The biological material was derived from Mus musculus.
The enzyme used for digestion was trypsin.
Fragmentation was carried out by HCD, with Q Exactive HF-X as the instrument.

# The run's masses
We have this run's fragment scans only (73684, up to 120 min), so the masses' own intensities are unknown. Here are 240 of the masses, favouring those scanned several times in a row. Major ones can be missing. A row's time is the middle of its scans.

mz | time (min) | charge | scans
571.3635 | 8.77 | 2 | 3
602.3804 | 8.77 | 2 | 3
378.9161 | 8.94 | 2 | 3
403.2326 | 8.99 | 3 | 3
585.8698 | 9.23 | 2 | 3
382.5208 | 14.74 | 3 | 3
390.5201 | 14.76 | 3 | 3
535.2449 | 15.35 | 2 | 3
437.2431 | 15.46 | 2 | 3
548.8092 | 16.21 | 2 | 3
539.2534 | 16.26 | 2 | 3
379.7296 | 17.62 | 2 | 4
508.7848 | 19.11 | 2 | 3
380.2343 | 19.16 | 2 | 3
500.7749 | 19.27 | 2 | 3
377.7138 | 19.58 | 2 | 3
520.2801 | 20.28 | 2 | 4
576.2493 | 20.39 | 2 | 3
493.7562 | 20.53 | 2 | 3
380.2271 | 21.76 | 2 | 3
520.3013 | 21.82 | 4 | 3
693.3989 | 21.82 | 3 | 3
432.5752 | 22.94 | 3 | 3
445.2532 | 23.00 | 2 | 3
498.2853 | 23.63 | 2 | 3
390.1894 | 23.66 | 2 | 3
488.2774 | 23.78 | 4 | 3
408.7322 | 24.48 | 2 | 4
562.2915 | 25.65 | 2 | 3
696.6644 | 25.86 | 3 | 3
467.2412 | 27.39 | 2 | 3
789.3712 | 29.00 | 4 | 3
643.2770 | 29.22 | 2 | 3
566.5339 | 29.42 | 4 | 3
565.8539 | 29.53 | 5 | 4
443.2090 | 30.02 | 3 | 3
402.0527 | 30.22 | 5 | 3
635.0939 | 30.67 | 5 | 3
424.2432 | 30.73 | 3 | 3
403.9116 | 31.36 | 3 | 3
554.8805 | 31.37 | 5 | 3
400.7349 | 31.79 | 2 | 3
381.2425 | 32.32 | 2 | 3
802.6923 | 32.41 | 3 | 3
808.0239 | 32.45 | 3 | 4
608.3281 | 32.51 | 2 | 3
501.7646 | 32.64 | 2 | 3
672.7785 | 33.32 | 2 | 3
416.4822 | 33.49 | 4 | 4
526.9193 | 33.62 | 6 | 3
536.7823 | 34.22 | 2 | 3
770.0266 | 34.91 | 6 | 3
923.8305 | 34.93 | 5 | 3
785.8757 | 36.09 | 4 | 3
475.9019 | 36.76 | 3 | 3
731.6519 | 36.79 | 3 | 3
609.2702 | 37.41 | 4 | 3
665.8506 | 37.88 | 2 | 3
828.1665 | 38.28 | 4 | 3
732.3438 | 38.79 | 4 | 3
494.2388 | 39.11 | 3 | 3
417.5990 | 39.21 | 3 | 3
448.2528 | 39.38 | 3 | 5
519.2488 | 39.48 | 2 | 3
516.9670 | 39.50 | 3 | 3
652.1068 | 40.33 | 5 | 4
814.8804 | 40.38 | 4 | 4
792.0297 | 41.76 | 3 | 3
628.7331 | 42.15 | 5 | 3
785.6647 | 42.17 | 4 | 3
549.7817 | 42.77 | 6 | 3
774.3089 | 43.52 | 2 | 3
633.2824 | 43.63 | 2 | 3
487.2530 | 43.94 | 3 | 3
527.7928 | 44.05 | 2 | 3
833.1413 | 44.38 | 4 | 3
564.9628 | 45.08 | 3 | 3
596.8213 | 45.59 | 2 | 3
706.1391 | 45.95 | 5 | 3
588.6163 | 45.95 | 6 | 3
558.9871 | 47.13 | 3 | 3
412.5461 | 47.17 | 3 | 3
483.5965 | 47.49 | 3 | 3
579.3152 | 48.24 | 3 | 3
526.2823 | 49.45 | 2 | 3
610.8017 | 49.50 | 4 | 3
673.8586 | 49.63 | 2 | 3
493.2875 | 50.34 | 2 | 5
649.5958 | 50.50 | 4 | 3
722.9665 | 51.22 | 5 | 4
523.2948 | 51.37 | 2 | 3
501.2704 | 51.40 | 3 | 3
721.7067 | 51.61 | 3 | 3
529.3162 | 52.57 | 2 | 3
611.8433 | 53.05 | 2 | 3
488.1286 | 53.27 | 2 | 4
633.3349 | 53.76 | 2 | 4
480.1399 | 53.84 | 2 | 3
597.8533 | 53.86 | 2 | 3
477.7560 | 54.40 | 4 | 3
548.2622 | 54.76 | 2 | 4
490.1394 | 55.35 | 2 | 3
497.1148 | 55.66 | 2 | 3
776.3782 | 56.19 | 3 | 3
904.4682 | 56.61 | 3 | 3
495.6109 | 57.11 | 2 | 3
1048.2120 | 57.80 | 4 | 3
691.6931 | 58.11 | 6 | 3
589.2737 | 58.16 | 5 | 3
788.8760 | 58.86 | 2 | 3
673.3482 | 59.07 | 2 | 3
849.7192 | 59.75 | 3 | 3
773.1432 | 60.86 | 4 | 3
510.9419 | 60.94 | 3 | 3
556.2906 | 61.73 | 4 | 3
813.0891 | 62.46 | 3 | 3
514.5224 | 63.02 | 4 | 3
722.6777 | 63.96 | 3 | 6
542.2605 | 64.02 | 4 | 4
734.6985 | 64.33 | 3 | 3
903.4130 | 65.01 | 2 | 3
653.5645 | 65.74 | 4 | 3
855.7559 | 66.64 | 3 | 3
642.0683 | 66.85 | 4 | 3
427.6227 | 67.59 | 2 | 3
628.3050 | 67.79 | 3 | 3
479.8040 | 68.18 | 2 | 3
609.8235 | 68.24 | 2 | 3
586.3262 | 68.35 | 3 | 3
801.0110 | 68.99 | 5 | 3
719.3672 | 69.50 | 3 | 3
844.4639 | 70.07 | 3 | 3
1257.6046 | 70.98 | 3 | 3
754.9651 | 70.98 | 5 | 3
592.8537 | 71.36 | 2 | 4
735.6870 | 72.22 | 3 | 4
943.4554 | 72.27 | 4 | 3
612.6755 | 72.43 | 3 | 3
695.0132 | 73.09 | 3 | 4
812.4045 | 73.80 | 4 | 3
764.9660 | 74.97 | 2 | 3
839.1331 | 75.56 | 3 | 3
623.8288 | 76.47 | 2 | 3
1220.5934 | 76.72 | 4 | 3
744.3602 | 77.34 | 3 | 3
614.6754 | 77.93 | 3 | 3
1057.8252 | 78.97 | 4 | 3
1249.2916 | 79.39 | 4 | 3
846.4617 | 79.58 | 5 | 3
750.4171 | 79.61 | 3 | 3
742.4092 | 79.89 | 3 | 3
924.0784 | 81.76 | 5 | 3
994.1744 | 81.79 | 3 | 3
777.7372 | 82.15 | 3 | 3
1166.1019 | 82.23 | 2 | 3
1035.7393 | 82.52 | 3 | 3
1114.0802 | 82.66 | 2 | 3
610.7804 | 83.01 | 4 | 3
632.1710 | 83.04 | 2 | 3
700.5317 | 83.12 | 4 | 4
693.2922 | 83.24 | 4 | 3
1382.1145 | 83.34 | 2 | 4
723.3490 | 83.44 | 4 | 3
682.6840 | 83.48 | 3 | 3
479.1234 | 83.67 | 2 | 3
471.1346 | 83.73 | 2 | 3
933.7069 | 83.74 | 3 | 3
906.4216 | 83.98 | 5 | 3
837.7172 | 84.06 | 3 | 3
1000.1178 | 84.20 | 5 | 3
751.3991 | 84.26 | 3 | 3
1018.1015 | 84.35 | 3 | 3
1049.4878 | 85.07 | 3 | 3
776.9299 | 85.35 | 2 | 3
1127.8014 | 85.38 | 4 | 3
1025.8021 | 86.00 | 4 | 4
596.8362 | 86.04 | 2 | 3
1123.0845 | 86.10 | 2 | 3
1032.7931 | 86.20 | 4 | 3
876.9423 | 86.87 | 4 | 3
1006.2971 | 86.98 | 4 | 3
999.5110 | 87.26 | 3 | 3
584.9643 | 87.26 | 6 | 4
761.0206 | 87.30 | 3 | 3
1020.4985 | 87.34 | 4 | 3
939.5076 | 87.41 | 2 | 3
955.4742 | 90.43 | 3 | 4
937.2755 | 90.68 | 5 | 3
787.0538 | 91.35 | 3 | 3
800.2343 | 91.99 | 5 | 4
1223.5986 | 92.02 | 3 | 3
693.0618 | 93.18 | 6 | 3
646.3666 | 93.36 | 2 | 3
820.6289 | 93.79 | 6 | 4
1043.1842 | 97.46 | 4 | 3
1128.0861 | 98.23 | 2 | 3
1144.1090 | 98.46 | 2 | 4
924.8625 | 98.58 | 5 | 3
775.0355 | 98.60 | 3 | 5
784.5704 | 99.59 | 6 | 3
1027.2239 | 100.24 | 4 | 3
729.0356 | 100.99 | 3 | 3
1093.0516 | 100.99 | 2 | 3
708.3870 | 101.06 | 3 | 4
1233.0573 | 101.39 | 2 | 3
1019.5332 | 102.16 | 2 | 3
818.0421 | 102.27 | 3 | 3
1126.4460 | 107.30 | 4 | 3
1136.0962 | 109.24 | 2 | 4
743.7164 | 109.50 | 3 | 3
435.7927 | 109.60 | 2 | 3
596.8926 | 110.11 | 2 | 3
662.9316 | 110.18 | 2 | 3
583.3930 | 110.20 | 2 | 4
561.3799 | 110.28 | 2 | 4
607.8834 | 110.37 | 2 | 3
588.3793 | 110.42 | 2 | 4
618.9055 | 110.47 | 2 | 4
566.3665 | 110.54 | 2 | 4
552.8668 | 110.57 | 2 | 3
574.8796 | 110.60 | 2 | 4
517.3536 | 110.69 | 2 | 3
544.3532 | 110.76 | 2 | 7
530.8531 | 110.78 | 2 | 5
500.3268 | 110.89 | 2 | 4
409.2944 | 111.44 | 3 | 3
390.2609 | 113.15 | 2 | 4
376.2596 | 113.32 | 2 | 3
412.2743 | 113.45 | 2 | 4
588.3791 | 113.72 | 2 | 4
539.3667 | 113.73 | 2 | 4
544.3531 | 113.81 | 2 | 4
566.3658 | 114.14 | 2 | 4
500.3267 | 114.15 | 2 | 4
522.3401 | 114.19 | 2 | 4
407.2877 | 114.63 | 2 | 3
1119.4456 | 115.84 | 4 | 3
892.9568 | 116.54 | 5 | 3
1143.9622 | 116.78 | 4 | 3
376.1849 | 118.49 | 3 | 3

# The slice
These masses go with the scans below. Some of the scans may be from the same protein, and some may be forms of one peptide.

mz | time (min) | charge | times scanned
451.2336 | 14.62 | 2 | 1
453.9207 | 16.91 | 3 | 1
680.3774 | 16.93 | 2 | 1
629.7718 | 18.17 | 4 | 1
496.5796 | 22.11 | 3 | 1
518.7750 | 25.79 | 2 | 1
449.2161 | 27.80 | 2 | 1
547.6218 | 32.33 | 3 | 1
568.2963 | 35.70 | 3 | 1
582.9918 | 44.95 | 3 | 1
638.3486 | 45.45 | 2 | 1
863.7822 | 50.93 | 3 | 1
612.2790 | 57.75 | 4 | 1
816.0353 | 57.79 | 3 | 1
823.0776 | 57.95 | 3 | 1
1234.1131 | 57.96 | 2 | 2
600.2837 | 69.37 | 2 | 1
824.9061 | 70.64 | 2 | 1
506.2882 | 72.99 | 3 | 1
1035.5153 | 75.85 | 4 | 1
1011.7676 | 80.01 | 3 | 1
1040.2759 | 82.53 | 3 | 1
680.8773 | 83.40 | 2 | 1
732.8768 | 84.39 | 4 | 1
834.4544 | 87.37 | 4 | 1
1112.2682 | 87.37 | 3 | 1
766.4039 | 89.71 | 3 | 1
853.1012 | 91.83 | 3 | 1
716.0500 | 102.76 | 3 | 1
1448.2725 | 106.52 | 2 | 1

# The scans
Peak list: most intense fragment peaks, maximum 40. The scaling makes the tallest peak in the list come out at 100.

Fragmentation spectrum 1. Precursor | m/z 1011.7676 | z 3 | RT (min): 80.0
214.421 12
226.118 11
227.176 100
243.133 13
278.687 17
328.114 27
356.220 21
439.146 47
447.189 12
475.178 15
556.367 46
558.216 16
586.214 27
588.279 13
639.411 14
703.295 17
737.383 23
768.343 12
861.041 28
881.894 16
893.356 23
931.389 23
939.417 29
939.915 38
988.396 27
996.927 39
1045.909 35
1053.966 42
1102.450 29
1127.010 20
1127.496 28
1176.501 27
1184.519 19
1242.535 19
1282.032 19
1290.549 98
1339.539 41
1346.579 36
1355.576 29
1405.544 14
Peak annotations: b2 (227.176); internal-IE (243.133); y4^2 (278.687); internal-PDD (328.114); b3 (356.220); internal-PDDF (475.178); y4 (556.367); y5-98 (639.411); internal-PDDFLD (703.295); y5 (737.383); y14-98^2 (881.894); y15-98^2 (939.417); y15-98^2 iso1 (939.915); y15^2 (988.396); y16-98^2 (996.927); y16^2 (1045.909); y17^2 (1102.450); y18-98^2 (1127.010); y19-98^2 (1184.519); y21-98^2 (1290.549); y21^2 (1339.539)
Proposed peptide: IIEPDDFLDDLDDEDYEEDT[+79.9663]PKRR 0.85; something else 0.15

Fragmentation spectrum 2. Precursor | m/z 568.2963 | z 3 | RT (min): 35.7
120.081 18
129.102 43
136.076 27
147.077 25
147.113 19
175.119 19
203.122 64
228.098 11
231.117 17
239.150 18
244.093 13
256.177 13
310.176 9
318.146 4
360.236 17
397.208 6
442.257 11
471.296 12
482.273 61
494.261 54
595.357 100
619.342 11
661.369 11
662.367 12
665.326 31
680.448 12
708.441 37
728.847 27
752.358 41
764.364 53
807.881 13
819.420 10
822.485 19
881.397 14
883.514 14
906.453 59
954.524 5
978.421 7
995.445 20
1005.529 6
Peak annotations: b2-17^2 (120.081); y1-18 (129.102); imm(Y) (136.076); y2-17^2 (147.077); y1 (147.113); b2-17 (239.150); internal-NE (244.093); b2 (256.177); y2 (310.176); y3 (397.208); b4 (482.273); y4 (494.261); b5 (595.357); y6 (665.326); a6 (680.448); b6 (708.441); y7 (752.358); b7 (822.485); y8 (881.397); y9-17 (978.421); y9 (995.445)
Proposed peptide: VRPEIINESGNPSYK 0.99

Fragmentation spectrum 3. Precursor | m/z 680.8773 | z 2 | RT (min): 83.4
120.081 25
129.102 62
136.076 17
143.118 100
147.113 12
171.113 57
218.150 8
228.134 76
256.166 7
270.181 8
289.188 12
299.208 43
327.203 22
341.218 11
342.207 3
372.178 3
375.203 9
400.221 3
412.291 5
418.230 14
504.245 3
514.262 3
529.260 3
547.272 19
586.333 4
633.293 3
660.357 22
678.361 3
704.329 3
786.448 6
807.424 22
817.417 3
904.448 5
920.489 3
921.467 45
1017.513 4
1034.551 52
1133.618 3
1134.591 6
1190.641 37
Peak annotations: imm(F) (120.081); y1-18 (129.102); a2 (143.118); y1 (147.113); b2 (171.113); y2 (218.150); b3 (228.134); internal-VGV (256.166); internal-GVL (270.181); y3 (289.188); a4 (299.208); b4 (327.203); internal-LEE (372.178); internal-LNF (375.203); y4-18 (400.221); y4 (418.230); internal-NFLE (504.245); y5-18 (529.260); y5 (547.272); y6 (660.357); y7 (807.424); y8-17 (904.448); y8 (921.467); y9 (1034.551); y10 (1133.618); y11 (1190.641)
Proposed peptide: AVGVLNFLEEAAK 0.99

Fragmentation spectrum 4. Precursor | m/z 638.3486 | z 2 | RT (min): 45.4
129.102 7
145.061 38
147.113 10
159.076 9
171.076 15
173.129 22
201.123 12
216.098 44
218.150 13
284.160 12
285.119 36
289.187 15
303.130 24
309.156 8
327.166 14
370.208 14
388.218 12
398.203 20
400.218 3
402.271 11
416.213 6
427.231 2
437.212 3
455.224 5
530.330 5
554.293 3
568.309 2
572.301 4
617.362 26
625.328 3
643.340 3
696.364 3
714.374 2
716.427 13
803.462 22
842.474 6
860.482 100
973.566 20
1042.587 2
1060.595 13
Peak annotations: y1-18 (129.102); b2 (145.061); y1 (147.113); internal-AS (159.076); y2-17 (201.123); b3 (216.098); y2 (218.150); b4-18 (285.119); y3 (289.187); b4 (303.130); a5 (388.218); b5-18 (398.203); internal-SQLA (400.218); y4 (402.271); b5 (416.213); b6-18 (455.224); y5 (530.330); y6 (617.362); y7 (716.427); y8 (803.462); y9-18 (842.474); y9 (860.482); y10 (973.566); y11-18 (1042.587); y11 (1060.595)
Proposed peptide: SGASLGSVSQLAAK 0.99

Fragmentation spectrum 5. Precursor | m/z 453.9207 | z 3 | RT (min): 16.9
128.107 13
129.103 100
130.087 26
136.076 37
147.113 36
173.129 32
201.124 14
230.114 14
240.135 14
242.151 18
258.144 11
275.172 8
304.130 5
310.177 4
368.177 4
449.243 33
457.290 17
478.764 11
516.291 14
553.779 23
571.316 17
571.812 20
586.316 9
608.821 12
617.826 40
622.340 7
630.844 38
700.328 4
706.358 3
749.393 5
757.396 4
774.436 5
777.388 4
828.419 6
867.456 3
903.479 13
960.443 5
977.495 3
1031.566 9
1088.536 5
Peak annotations: y1-18 (129.103); y1-17 (130.087); y1 (147.113); a2 (173.129); b2 (201.124); internal-TQ (230.114); y2-17 (258.144); y2 (275.172); y8^2 (516.291); y9-18^2 (571.316); y9-17^2 (571.812); b5 (586.316); y10^2 (630.844); y6 (774.436); y7 (903.479); y8 (1031.566)
Proposed peptide: VTQKEELEKQK 0.99

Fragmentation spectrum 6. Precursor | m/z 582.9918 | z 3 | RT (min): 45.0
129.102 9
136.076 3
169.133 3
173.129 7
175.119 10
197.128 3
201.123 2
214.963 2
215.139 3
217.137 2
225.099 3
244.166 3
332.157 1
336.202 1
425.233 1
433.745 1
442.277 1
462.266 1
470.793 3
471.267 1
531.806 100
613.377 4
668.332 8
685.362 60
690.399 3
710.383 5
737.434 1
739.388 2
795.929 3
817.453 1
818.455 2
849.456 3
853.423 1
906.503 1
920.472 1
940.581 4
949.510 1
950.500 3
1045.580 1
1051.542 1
Peak annotations: internal-PV-28 (169.133); internal-IS-28 (173.129); y1 (175.119); internal-PV (197.128); internal-IS (201.123); internal-TI (215.139); y3-17 (332.157); y7-17^2 (425.233); y7^2 (433.745); y4 (462.266); b4 (471.267); y9^2 (531.806); b6-17 (668.332); b6 (685.362); y6 (710.383); y13^2 (739.388); y14^2 (795.929); y7-17 (849.456); y9-17 (1045.580)
Proposed peptide: RLNSVDPVRFTISSR 0.99

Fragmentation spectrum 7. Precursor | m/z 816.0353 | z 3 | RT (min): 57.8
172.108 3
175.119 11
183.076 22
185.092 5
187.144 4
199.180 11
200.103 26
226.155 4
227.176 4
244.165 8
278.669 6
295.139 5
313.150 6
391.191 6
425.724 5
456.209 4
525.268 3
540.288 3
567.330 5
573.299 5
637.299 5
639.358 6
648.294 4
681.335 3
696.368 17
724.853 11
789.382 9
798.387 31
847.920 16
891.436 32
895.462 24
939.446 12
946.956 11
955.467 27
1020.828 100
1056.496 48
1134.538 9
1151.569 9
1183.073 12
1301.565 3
Peak annotations: y1 (175.119); a2 (199.180); b2 (227.176); y5 (637.299); b11-17^2 (648.294)
Proposed peptide: LLGEQYYKDAMEQCHNYNAR 0.60; something else 0.40

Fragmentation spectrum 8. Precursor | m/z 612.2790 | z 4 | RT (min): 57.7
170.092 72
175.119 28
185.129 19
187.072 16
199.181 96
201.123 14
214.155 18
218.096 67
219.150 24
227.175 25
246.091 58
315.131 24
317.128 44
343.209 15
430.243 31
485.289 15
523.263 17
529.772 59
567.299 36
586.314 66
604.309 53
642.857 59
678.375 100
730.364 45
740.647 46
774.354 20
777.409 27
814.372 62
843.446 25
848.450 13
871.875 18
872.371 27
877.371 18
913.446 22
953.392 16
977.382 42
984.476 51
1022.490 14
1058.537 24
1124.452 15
Peak annotations: y1 (175.119); a2 (199.181); b2 (227.175); y4 (523.263); y18^3 (740.647); y14^2 (871.875); y14^2 iso1 (872.371); y7 (877.371); y15^2 (953.392)
Proposed peptide: LLGEQYYKDAMEQCHNYNAR 0.90

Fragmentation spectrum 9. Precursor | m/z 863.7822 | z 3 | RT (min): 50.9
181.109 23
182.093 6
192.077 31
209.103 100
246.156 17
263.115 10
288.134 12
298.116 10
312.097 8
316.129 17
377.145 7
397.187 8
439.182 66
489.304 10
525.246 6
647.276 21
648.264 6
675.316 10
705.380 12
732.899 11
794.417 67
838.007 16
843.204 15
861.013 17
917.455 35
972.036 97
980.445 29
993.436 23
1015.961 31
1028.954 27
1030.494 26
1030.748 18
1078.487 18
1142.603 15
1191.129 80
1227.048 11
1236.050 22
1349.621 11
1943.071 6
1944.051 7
Peak annotations: a2 (181.109); b2 (209.103); internal-PPED (439.182); y4 (489.304); b6 (647.276); y6 (705.380); y21^3 (794.417); y8 (917.455); y17^2 (972.036); y20^2 (1142.603); y21^2 (1191.129); y17 (1943.071)
Proposed peptide: AHPPEDPRLSFPSIKPDTDQTLK 0.90

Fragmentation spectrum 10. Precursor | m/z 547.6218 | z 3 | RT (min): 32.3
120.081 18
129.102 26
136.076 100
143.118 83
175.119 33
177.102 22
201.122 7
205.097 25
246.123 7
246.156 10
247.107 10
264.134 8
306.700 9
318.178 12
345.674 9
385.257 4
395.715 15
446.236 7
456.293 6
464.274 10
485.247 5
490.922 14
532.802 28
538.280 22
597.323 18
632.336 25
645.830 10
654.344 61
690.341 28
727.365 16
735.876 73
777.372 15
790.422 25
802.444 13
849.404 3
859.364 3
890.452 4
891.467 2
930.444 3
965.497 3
Peak annotations: imm(Y) (136.076); a2 (143.118); y1 (175.119); internal-TV (201.122); y5^2 (306.700); y3 (385.257); y4 (456.293); y8^2 (464.274); y12^3 (490.922); y9^2 (532.802); y10^2 (597.323); y11-17^2 (645.830); y11^2 (654.344); y12-17^2 (727.365); y12^2 (735.876)
Proposed peptide: GLYNEHTVDRAPLR 0.99

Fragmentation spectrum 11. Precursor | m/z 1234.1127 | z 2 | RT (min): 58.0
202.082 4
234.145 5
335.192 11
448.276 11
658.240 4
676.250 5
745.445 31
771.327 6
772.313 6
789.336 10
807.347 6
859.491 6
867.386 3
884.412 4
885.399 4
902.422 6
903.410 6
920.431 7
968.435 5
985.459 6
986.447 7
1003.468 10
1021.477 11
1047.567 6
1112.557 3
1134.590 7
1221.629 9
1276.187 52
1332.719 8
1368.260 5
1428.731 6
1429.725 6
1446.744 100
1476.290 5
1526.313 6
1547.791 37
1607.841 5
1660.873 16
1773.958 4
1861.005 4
Peak annotations: b2 (202.082); y2 (234.145); y3 (335.192); y4 (448.276); b8-18 (676.250); y7 (745.445); b9-18 (789.336); b9 (807.347); y8 (859.491); b10-18 (902.422); b10-17 (903.410); b10 (920.431); b11-18 (1003.468); b11 (1021.477); y10 (1047.567); y11 (1134.590); y12 (1221.629); y14-18 (1428.731); y14-17 (1429.725); y14 (1446.744); y15 (1547.791); y16 (1660.873); y17 (1773.958); y18 (1861.005)
Proposed peptide: NSSSSGSSLLTPQSSSTNPSLLTSK 0.99

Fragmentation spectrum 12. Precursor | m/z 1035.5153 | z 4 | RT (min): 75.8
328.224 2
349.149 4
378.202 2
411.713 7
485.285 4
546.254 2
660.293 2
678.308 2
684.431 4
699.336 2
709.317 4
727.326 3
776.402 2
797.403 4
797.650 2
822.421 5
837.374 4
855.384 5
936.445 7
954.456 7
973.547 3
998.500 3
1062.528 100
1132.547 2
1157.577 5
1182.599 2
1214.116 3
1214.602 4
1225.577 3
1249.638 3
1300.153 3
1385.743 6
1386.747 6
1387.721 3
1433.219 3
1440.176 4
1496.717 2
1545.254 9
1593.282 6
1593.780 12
Peak annotations: internal-GYQ (349.149); b3 (378.202); y7^2 (411.713); b5-18 (546.254); a6 (699.336); b6-18 (709.317); b6 (727.326); y7 (822.421); b7-18 (837.374); b7 (855.384); b8-18 (936.445); b8 (954.456); y30^3 (1062.528); y21^2 (1157.577); y22^2 (1214.116); y23^2 (1249.638); y24^2 (1300.153); y30^2 (1593.282); y30^2 iso1 (1593.780)
Proposed peptide: LYTEGYQVPPGATYTAIEAPKGEFGVYLVSDGSSRPYR 0.60; something else 0.40

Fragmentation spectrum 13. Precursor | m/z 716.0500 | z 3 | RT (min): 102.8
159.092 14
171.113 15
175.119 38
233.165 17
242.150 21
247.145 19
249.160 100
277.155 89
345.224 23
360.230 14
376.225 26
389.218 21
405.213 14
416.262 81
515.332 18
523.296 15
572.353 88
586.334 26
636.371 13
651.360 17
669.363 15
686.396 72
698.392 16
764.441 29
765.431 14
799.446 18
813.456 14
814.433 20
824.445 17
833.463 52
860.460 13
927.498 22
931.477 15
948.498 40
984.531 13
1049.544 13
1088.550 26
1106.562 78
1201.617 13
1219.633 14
Peak annotations: internal-LG (171.113); y1 (175.119); internal-LQ (242.150); internal-VF (247.145); a2 (249.160); b2 (277.155); y3 (345.224); internal-LVF (360.230); b3 (376.225); internal-FLQ (389.218); internal-LQY (405.213); y4 (416.262); y5 (515.332); b4 (523.296); y6 (572.353); b5 (636.371); y7-17 (669.363); y7 (686.396); b6 (764.441); y8 (833.463); b7 (927.498); y9-17 (931.477); y9 (948.498); y10 (1049.544); y11-18 (1088.550); y11 (1106.562); y12-18 (1201.617); y12 (1219.633)
Proposed peptide: YLVFLQYLGTDFNGVAAVR 0.99

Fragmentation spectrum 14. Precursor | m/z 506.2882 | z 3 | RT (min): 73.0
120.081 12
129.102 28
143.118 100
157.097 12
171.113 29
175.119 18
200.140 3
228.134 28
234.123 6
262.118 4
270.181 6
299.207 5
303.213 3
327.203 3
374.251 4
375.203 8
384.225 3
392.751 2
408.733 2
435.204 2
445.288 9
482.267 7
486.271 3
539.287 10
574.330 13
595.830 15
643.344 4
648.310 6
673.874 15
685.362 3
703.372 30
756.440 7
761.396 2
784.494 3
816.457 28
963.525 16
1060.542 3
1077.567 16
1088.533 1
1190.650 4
Against scan 3, this peptide measures about 156.10 Da heavier. Shared peaks include scan 3's b2, b3 and b4. Moved by the same mass: that scan's y1 to 303.213 (y2 here), y2 to 374.251 (y3 here), y3 to 445.288 (y4 here), y4 to 574.330 (y5 here), y5 to 703.372 (y6 here).
Peak annotations: imm(F) (120.081); internal-VG-28 (129.102); a2 (143.118); internal-VG (157.097); b2 (171.113); y1 (175.119); a3 (200.140); b3 (228.134); internal-NF-28 (234.123); internal-NF (262.118); internal-GVL (270.181); a4 (299.207); y2 (303.213); b4 (327.203); y3 (374.251); internal-LNF (375.203); internal-GVLN (384.225); y7^2 (408.733); y4 (445.288); y8^2 (482.267); y9^2 (539.287); y5 (574.330); y10^2 (595.830); y12^2 (673.874); y6-18 (685.362); y6 (703.372); y7 (816.457); y8 (963.525); y9-17 (1060.542); y9 (1077.567); y10 (1190.650)
Proposed peptide: AVGVLNFLEEAAKR 0.99

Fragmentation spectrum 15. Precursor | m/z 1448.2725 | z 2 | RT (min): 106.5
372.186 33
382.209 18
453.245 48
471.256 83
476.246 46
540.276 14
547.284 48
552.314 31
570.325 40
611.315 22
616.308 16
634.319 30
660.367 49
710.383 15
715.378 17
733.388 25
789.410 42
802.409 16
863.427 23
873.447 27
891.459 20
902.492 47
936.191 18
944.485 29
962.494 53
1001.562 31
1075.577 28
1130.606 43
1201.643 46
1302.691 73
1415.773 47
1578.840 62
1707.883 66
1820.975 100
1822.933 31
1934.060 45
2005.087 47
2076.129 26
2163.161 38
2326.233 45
Peak annotations: b5-18 (382.209); b6-18 (453.245); b6 (471.256); y5 (476.246); y6 (547.284); b7-18 (552.314); b7 (570.325); y7 (660.367); b8-18 (715.378); b8 (733.388); y8 (789.410); b9-18 (802.409); b10-18 (873.447); b10 (891.459); y9 (902.492); b11-18 (944.485); b11 (962.494); y10 (1001.562); b12 (1075.577); y11 (1130.606); y12 (1201.643); y13 (1302.691); y14 (1415.773); y15 (1578.840); y16 (1707.883); y17 (1820.975); y18 (1934.060); y19 (2005.087); y20 (2076.129); y21 (2163.161); y22 (2326.233)
Proposed peptide: VGATAAVYSAAILEYLTAEVLELAGNASK 0.98

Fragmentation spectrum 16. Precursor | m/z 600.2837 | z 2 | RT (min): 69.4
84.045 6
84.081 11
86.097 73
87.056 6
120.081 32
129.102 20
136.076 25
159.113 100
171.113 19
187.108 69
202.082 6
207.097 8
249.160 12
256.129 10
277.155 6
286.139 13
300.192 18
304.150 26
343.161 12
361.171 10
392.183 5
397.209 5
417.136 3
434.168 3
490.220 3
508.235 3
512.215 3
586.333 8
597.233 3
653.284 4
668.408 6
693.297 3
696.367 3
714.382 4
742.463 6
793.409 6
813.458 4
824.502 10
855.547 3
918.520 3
Peak annotations: imm(L/I) (86.097); imm(N) (87.056); imm(F) (120.081); imm(Y) (136.076); a2 (159.113); b2 (187.108); y2 (207.097); internal-LY-28 (249.160); internal-GPT (256.129); internal-LY (277.155); y3-18 (286.139); b3 (300.192); y3 (304.150); y4-18 (343.161); y4 (361.171); internal-LYD (392.183); internal-DNFG (434.168); y5 (508.235)
Proposed peptide: SVLYDNFGPTS 0.99

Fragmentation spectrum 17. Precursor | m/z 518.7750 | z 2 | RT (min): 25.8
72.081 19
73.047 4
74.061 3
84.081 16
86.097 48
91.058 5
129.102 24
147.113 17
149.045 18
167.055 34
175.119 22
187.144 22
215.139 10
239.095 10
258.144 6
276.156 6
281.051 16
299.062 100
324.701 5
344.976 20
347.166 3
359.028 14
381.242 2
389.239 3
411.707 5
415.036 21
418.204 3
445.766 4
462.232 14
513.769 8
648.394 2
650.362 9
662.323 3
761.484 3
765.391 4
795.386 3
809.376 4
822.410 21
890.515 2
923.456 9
Peak annotations: imm(T) (74.061); imm(K-17) (84.081); imm(L/I) (86.097); y1-18 (129.102); y1 (147.113); a2 (187.144); b2 (215.139); y2-18 (258.144); y2 (276.156); y7^2 (411.707); y8^2 (462.232); y5 (650.362); y6 (765.391); y7 (822.410); y8 (923.456)
Proposed peptide: LTGDAFREK 0.99

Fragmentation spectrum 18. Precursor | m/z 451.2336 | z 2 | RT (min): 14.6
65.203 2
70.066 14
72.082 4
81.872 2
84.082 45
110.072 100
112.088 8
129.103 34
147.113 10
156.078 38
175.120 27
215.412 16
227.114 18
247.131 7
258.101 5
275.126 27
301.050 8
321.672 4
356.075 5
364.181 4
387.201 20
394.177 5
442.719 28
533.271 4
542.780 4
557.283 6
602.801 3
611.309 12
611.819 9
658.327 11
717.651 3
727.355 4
Peak annotations: imm(H) (110.072); imm(R-17) (112.088); y1 (175.120); b2-17 (227.114); b7^2 (364.181); parent-17^2 (442.719); b5 (533.271); y5 (557.283); y6 (658.327); b7 (727.355)
Proposed peptide: SRTTSHGR 0.95

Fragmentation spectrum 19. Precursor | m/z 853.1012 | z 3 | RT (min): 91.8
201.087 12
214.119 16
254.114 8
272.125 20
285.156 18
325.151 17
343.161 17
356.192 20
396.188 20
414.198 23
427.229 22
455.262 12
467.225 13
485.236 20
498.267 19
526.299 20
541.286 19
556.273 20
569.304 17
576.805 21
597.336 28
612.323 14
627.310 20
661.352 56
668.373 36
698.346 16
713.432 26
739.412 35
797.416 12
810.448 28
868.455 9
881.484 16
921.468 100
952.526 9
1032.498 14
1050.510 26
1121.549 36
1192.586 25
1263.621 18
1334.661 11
Peak annotations: b2 (201.087); internal-AAA (214.119); b3-18 (254.114); b3 (272.125); internal-AAAA (285.156); b4-18 (325.151); b4 (343.161); b5-18 (396.188); b5 (414.198); b6-18 (467.225); b6 (485.236); b7 (556.273); b8 (627.310); y7 (661.352); b9 (698.346); b10 (797.416); b11 (868.455); y9 (921.468); y10-18 (1032.498); y10 (1050.510); y11 (1121.549); y12 (1192.586); y13 (1263.621); y14 (1334.661)
Proposed peptide: EAAAAAAAAVAAAAAAAAAAEPYPASGTTK 0.99

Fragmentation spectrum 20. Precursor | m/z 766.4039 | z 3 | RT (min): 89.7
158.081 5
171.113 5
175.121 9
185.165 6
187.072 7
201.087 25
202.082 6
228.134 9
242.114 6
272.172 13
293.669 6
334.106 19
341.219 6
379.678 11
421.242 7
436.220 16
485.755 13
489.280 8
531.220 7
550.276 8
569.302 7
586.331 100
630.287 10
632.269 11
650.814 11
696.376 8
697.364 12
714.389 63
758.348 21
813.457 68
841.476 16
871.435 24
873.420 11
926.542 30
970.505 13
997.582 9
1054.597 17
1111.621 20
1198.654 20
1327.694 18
Peak annotations: y1 (175.121); b7 (758.348); y14^2 (841.476); b8 (871.435); y8-18 (1054.597)
Proposed peptide: MQQVEAALQPETLRRWGQR 0.60; something else 0.40

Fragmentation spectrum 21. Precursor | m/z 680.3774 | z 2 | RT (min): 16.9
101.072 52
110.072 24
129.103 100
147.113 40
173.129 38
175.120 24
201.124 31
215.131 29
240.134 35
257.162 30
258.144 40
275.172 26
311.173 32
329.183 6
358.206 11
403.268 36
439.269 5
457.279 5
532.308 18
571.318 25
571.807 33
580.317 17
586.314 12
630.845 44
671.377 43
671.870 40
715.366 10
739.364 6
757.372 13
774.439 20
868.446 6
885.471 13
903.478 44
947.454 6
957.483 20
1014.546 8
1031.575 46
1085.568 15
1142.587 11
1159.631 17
The same neutral mass as scan 5, at another charge and at about the same time. Recurring here: that scan's b2, b5, y1, y2, y6, y7, y8 and y10^2.
Peak annotations: imm(Q) (101.072); y1-18 (129.103); y1 (147.113); a2 (173.129); b2 (201.124); y2-18 (257.162); y2-17 (258.144); y2 (275.172); b3-18 (311.173); b3 (329.183); internal-TQK (358.206); y3 (403.268); b4-18 (439.269); b4 (457.279); y4 (532.308); y9-18^2 (571.318); y9-17^2 (571.807); y9^2 (580.317); b5 (586.314); y10^2 (630.845); parent-18^2 (671.377); parent-17^2 (671.870); b6 (715.366); y6 (774.439); y7-18 (885.471); y7 (903.478); b8 (957.483); y8-17 (1014.546); y8 (1031.575); b9 (1085.568); y9-17 (1142.587); y9 (1159.631)
Proposed peptide: VTQKEELEKQK 0.99

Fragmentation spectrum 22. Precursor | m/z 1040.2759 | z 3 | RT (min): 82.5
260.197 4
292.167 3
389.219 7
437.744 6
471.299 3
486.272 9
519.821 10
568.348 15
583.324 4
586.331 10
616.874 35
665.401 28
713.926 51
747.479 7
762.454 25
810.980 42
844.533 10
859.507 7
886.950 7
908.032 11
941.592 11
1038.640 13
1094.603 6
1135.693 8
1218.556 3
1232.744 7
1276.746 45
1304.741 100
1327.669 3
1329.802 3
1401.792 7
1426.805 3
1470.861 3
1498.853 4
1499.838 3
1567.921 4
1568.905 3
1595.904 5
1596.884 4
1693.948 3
Peak annotations: none made
Proposed peptide: unknown

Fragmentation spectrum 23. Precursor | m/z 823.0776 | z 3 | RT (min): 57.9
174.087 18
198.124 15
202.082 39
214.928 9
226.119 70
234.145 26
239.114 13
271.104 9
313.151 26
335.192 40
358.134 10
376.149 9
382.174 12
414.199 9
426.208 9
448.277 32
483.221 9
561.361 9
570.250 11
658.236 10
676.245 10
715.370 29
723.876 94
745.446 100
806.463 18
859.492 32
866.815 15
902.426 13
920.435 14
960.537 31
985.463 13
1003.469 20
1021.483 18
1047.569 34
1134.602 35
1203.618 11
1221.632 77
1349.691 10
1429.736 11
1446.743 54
The same neutral mass as scan 11, at another charge and at about the same time. Shared peaks include scan 11's y3, y4, y7, y8, y10, y11, y12 and y14.
Peak annotations: a2 (174.087); internal-PQ-28 (198.124); b2 (202.082); internal-PQ (226.119); y2 (234.145); b3-18 (271.104); internal-PQS (313.151); y3 (335.192); b4-18 (358.134); b4 (376.149); internal-TPQS (414.199); y4 (448.277); y5 (561.361); y14^2 (723.876); y7 (745.446); y8 (859.492); b10-18 (902.426); b10 (920.435); y9 (960.537); b11-18 (1003.469); b11 (1021.483); y10 (1047.569); y11 (1134.602); y12-18 (1203.618); y12 (1221.632); y13 (1349.691); y14 (1446.743)
Proposed peptide: NSSSSGSSLLTPQSSSTNPSLLTSK 0.99

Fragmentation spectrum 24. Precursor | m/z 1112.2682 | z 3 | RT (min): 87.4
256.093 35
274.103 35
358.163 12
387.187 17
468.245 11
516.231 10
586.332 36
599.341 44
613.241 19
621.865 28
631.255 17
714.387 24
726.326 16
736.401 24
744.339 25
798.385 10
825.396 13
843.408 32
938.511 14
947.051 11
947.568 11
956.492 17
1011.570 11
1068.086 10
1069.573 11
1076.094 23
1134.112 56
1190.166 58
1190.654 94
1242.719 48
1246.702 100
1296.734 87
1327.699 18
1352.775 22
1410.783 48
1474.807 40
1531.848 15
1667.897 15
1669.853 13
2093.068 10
Peak annotations: b3-18 (256.093); b3 (274.103); internal-IED (358.163); b4 (387.187); internal-PQEL (468.245); b5 (516.231); y5 (599.341); b6-18 (613.241); y11^2 (621.865); b6 (631.255); b7-18 (726.326); y6 (736.401); b7 (744.339); b8-18 (825.396); b8 (843.408); y17^2 (947.051); b9 (956.492); y18^2 (1011.570); b10 (1069.573); y19^2 (1076.094); y21^2 (1190.166); y11 (1242.719); y22^2 (1246.702); y24^2 (1352.775); y26^2 (1474.807); parent^2 (1667.897); b15 (1669.853); b19 (2093.068)
Proposed peptide: GSEIEDLVLLDEEARPVNLPPALKHPQELL 0.99

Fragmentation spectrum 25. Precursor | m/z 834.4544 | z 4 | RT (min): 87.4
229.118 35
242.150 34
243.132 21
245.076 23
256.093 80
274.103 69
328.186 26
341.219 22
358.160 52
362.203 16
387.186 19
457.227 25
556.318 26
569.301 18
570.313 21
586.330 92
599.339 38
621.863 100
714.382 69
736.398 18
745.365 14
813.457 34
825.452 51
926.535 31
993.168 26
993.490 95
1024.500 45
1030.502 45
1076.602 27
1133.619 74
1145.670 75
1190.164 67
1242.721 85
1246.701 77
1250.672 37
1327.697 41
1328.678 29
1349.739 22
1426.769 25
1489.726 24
The same neutral mass as scan 24, at another charge and at about the same time. The peaks in common include scan 24's b3, b4, y5, y6, y11, y11^2, y21^2 and y22^2.
Peak annotations: internal-DL (229.118); internal-EI (243.132); internal-ED (245.076); b3-18 (256.093); b3 (274.103); internal-DLV (328.186); internal-IED (358.160); b4 (387.186); internal-EDLV (457.227); y5 (599.339); y11^2 (621.863); y6 (736.398); y20^2 (1133.619); y10 (1145.670); y21^2 (1190.164); y11 (1242.721); y22^2 (1246.701)
Proposed peptide: GSEIEDLVLLDEEARPVNLPPALKHPQELL 0.90

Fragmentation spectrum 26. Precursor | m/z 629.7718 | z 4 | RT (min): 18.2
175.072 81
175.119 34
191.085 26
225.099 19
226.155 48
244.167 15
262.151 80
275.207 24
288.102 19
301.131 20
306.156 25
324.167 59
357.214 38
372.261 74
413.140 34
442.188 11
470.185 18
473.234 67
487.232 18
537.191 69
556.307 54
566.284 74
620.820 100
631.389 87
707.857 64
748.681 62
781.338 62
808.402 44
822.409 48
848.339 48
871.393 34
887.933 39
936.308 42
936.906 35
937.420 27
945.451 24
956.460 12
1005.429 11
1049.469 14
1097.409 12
Peak annotations: b2 (175.072); y2 (275.207); b3-18 (288.102); y3 (372.261); y10-98^2 (556.307); y13-98^2 (707.857); y20^3 (781.338); y15-98^2 (822.409); y15^2 (871.393); y16-98^2 (887.933); y16^2 (936.906); y17-98^2 (956.460); y17^2 (1005.429)
Proposed peptide: SSMNSHMTQSTDNRQQSGS[+79.9663]PKK 0.75; SSMNSHMTQSTDNRQQS[+79.9663]GSPKK 0.10; something else 0.15
The peaks do not settle the modification site.

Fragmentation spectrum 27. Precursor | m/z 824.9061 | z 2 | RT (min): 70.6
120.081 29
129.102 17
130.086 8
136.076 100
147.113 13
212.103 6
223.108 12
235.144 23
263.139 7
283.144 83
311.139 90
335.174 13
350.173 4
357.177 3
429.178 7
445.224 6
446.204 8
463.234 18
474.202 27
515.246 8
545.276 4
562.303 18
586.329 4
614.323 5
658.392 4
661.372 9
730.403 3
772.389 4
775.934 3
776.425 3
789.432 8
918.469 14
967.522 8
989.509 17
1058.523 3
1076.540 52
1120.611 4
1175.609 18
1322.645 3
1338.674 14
Peak annotations: imm(F) (120.081); y1-18 (129.102); y1-17 (130.086); imm(Y) (136.076); y1 (147.113); internal-YV-28 (235.144); internal-YV (263.139); a2 (283.144); b2 (311.139); y3 (335.174); internal-YVS (350.173); internal-EQV (357.177); y4-18 (445.224); a3 (446.204); y4 (463.234); b3 (474.202); y5-17 (545.276); y5 (562.303); y6 (661.372); y7 (789.432); y8 (918.469); y9 (989.509); y10-18 (1058.523); y10 (1076.540); y11 (1175.609); y12 (1338.674)
Proposed peptide: YFYVSAEQVVQGMK 0.99

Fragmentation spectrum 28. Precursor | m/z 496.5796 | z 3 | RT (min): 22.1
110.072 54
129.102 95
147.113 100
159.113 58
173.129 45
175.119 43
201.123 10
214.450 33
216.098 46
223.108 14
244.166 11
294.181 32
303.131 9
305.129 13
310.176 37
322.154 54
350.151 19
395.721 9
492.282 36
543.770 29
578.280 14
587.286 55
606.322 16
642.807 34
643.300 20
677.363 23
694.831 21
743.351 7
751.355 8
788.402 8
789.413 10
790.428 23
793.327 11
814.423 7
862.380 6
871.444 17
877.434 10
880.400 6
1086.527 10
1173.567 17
Peak annotations: imm(H) (110.072); y1-18 (129.102); y1 (147.113); a2 (159.113); internal-SQ (216.098); y2 (294.181); internal-SQS (303.131); y4 (492.282); y11^2 (543.770); y12-18^2 (578.280); y12^2 (587.286); y5 (606.322); y13-17^2 (642.807); y6 (677.363); y14^2 (694.831); y7 (814.423); y8 (871.444); y11 (1086.527); y12 (1173.567)
Proposed peptide: VSQSGGTGHANPTFK 0.99

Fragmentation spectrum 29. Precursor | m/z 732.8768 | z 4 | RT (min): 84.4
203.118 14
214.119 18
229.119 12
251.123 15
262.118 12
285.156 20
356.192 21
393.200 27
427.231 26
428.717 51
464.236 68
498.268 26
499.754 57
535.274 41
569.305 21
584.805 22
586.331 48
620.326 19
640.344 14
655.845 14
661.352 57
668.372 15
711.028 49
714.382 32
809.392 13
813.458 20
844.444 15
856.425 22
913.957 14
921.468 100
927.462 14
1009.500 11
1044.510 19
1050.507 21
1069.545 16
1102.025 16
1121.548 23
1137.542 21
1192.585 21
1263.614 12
Against scan 19, the neutral mass is about 371.20 Da heavier. The peaks in common include scan 19's y7, y9, y10, y11, y12 and y13. Shifted by that mass: that scan's b6 to 856.425 (b10 here), b7 to 927.462 (b11 here), b9 to 1069.545 (b13 here).
Peak annotations: internal-AAA (214.119); b5^2 (251.123); internal-AAAA (285.156); b9^2 (393.200); b10^2 (428.717); b11^2 (464.236); b12^2 (499.754); b13^2 (535.274); b14^2 (584.805); b15^2 (620.326); b16^2 (655.845); y7 (661.352); b10 (856.425); y9 (921.468); b11 (927.462); y10 (1050.507); b13 (1069.545); y11 (1121.548); y12 (1192.585); y13 (1263.614)
Proposed peptide: AGSREAAAAAAAAVAAAAAAAAAAEPYPASGTTK 0.90

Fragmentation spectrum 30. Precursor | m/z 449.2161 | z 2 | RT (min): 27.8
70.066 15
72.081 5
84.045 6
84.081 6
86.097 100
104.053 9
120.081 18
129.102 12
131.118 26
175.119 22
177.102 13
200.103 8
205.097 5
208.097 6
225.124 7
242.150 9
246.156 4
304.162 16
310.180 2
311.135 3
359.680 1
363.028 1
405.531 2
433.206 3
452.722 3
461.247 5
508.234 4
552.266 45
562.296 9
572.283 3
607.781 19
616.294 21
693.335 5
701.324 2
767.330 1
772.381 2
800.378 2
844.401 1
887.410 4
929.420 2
Peak annotations: imm(Q-17) (84.045); imm(M) (104.053); imm(F) (120.081); y1 (175.119); a2 (177.102); b2 (205.097); y4 (461.247); y5 (562.296); y6 (693.335)
Proposed peptide: GFMTGTQR 0.95

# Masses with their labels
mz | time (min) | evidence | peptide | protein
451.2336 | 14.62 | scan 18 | SRTTSHGR | H2az1
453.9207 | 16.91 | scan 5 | VTQKEELEKQK | Mafg
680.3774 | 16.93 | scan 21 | VTQKEELEKQK | Mafg
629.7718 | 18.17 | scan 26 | SSMNSHMTQSTDNRQQSGS[+79.9663]PKK (site uncertain) | Cdkn2aip
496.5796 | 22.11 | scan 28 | VSQSGGTGHANPTFK | Adam19
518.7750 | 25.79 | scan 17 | LTGDAFREK | Txndc12
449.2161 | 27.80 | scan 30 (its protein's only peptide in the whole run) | GFMTGTQR | Arid1b (rests on one peptide)
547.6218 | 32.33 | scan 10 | GLYNEHTVDRAPLR | Alkbh5
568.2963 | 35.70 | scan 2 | VRPEIINESGNPSYK | Txndc12
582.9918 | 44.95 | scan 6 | RLNSVDPVRFTISSR | Pusl1
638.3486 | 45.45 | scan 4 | SGASLGSVSQLAAK | Cdkn2aip
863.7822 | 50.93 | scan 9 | AHPPEDPRLSFPSIKPDTDQTLK | Dpf2
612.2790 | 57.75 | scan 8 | LLGEQYYKDAMEQCHNYNAR | Dpf2
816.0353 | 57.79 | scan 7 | LLGEQYYKDAMEQCHNYNAR (uncertain) | Dpf2, if the peptide is right
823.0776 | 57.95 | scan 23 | NSSSSGSSLLTPQSSSTNPSLLTSK | Cdkn2aip
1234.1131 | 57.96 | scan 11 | NSSSSGSSLLTPQSSSTNPSLLTSK | Cdkn2aip
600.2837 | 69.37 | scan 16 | SVLYDNFGPTS | Pusl1
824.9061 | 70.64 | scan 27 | YFYVSAEQVVQGMK | Txndc12
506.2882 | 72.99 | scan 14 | AVGVLNFLEEAAKR | Pusl1
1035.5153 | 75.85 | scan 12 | LYTEGYQVPPGATYTAIEAPKGEFGVYLVSDGSSRPYR (uncertain) | Ndufs2, if the peptide is right
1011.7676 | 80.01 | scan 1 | IIEPDDFLDDLDDEDYEEDT[+79.9663]PKRR | Dpf2
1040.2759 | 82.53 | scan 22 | unlabelled | -
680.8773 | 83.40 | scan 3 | AVGVLNFLEEAAK | Pusl1
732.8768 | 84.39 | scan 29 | AGSREAAAAAAAAVAAAAAAAAAAEPYPASGTTK | Alkbh5
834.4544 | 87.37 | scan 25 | GSEIEDLVLLDEEARPVNLPPALKHPQELL | Cdkn2aip
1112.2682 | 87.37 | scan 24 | GSEIEDLVLLDEEARPVNLPPALKHPQELL | Cdkn2aip
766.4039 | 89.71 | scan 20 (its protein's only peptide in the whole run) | MQQVEAALQPETLRRWGQR (uncertain) | Serpina11, if the peptide is right (rests on one peptide)
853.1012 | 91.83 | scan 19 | EAAAAAAAAVAAAAAAAAAAEPYPASGTTK | Alkbh5
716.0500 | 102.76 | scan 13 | YLVFLQYLGTDFNGVAAVR | Pusl1
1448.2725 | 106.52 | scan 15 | VGATAAVYSAAILEYLTAEVLELAGNASK | H2az1 (or a close relative)

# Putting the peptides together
- Scans 1, 8 and 9: 3 peptides of Zinc finger protein ubi-d4 (Dpf2, Q61103). These scans cover residues 11-30, 85-107 and 157-180 of its 391 residues. Scan 7 may belong here too.
- Scans 2, 17 and 27: 3 peptides of Thioredoxin domain-containing protein 12 (Txndc12, Q9CQU0). These scans cover residues 122-150 and 156-164 of its 170 residues.
- Scans 3, 6, 13, 14 and 16: 5 peptides of tRNA pseudouridine synthase-like 1 (Pusl1, A2ADA5). These scans cover residues 14-32, 37-64 and 281-291 of its 291 residues.
- Scans 4, 11, 23, 24, 25 and 26: 4 peptides of CDKN2A-interacting protein (Cdkn2aip, Q8BI72). These scans cover residues 244-265, 330-354, 368-381 and 534-563 of its 563 residues.
- Scans 10, 19 and 29: 3 peptides of RNA demethylase ALKBH5 (Alkbh5, Q3TSG4). These scans cover residues 25-58 and 118-131 of its 395 residues.
- Scans 15 and 18: 2 peptides of Histone H2A.Z (H2az1, P0C0S6). These scans cover residues 39-75 of its 128 residues. 1 of the peptides could also come from a close relative.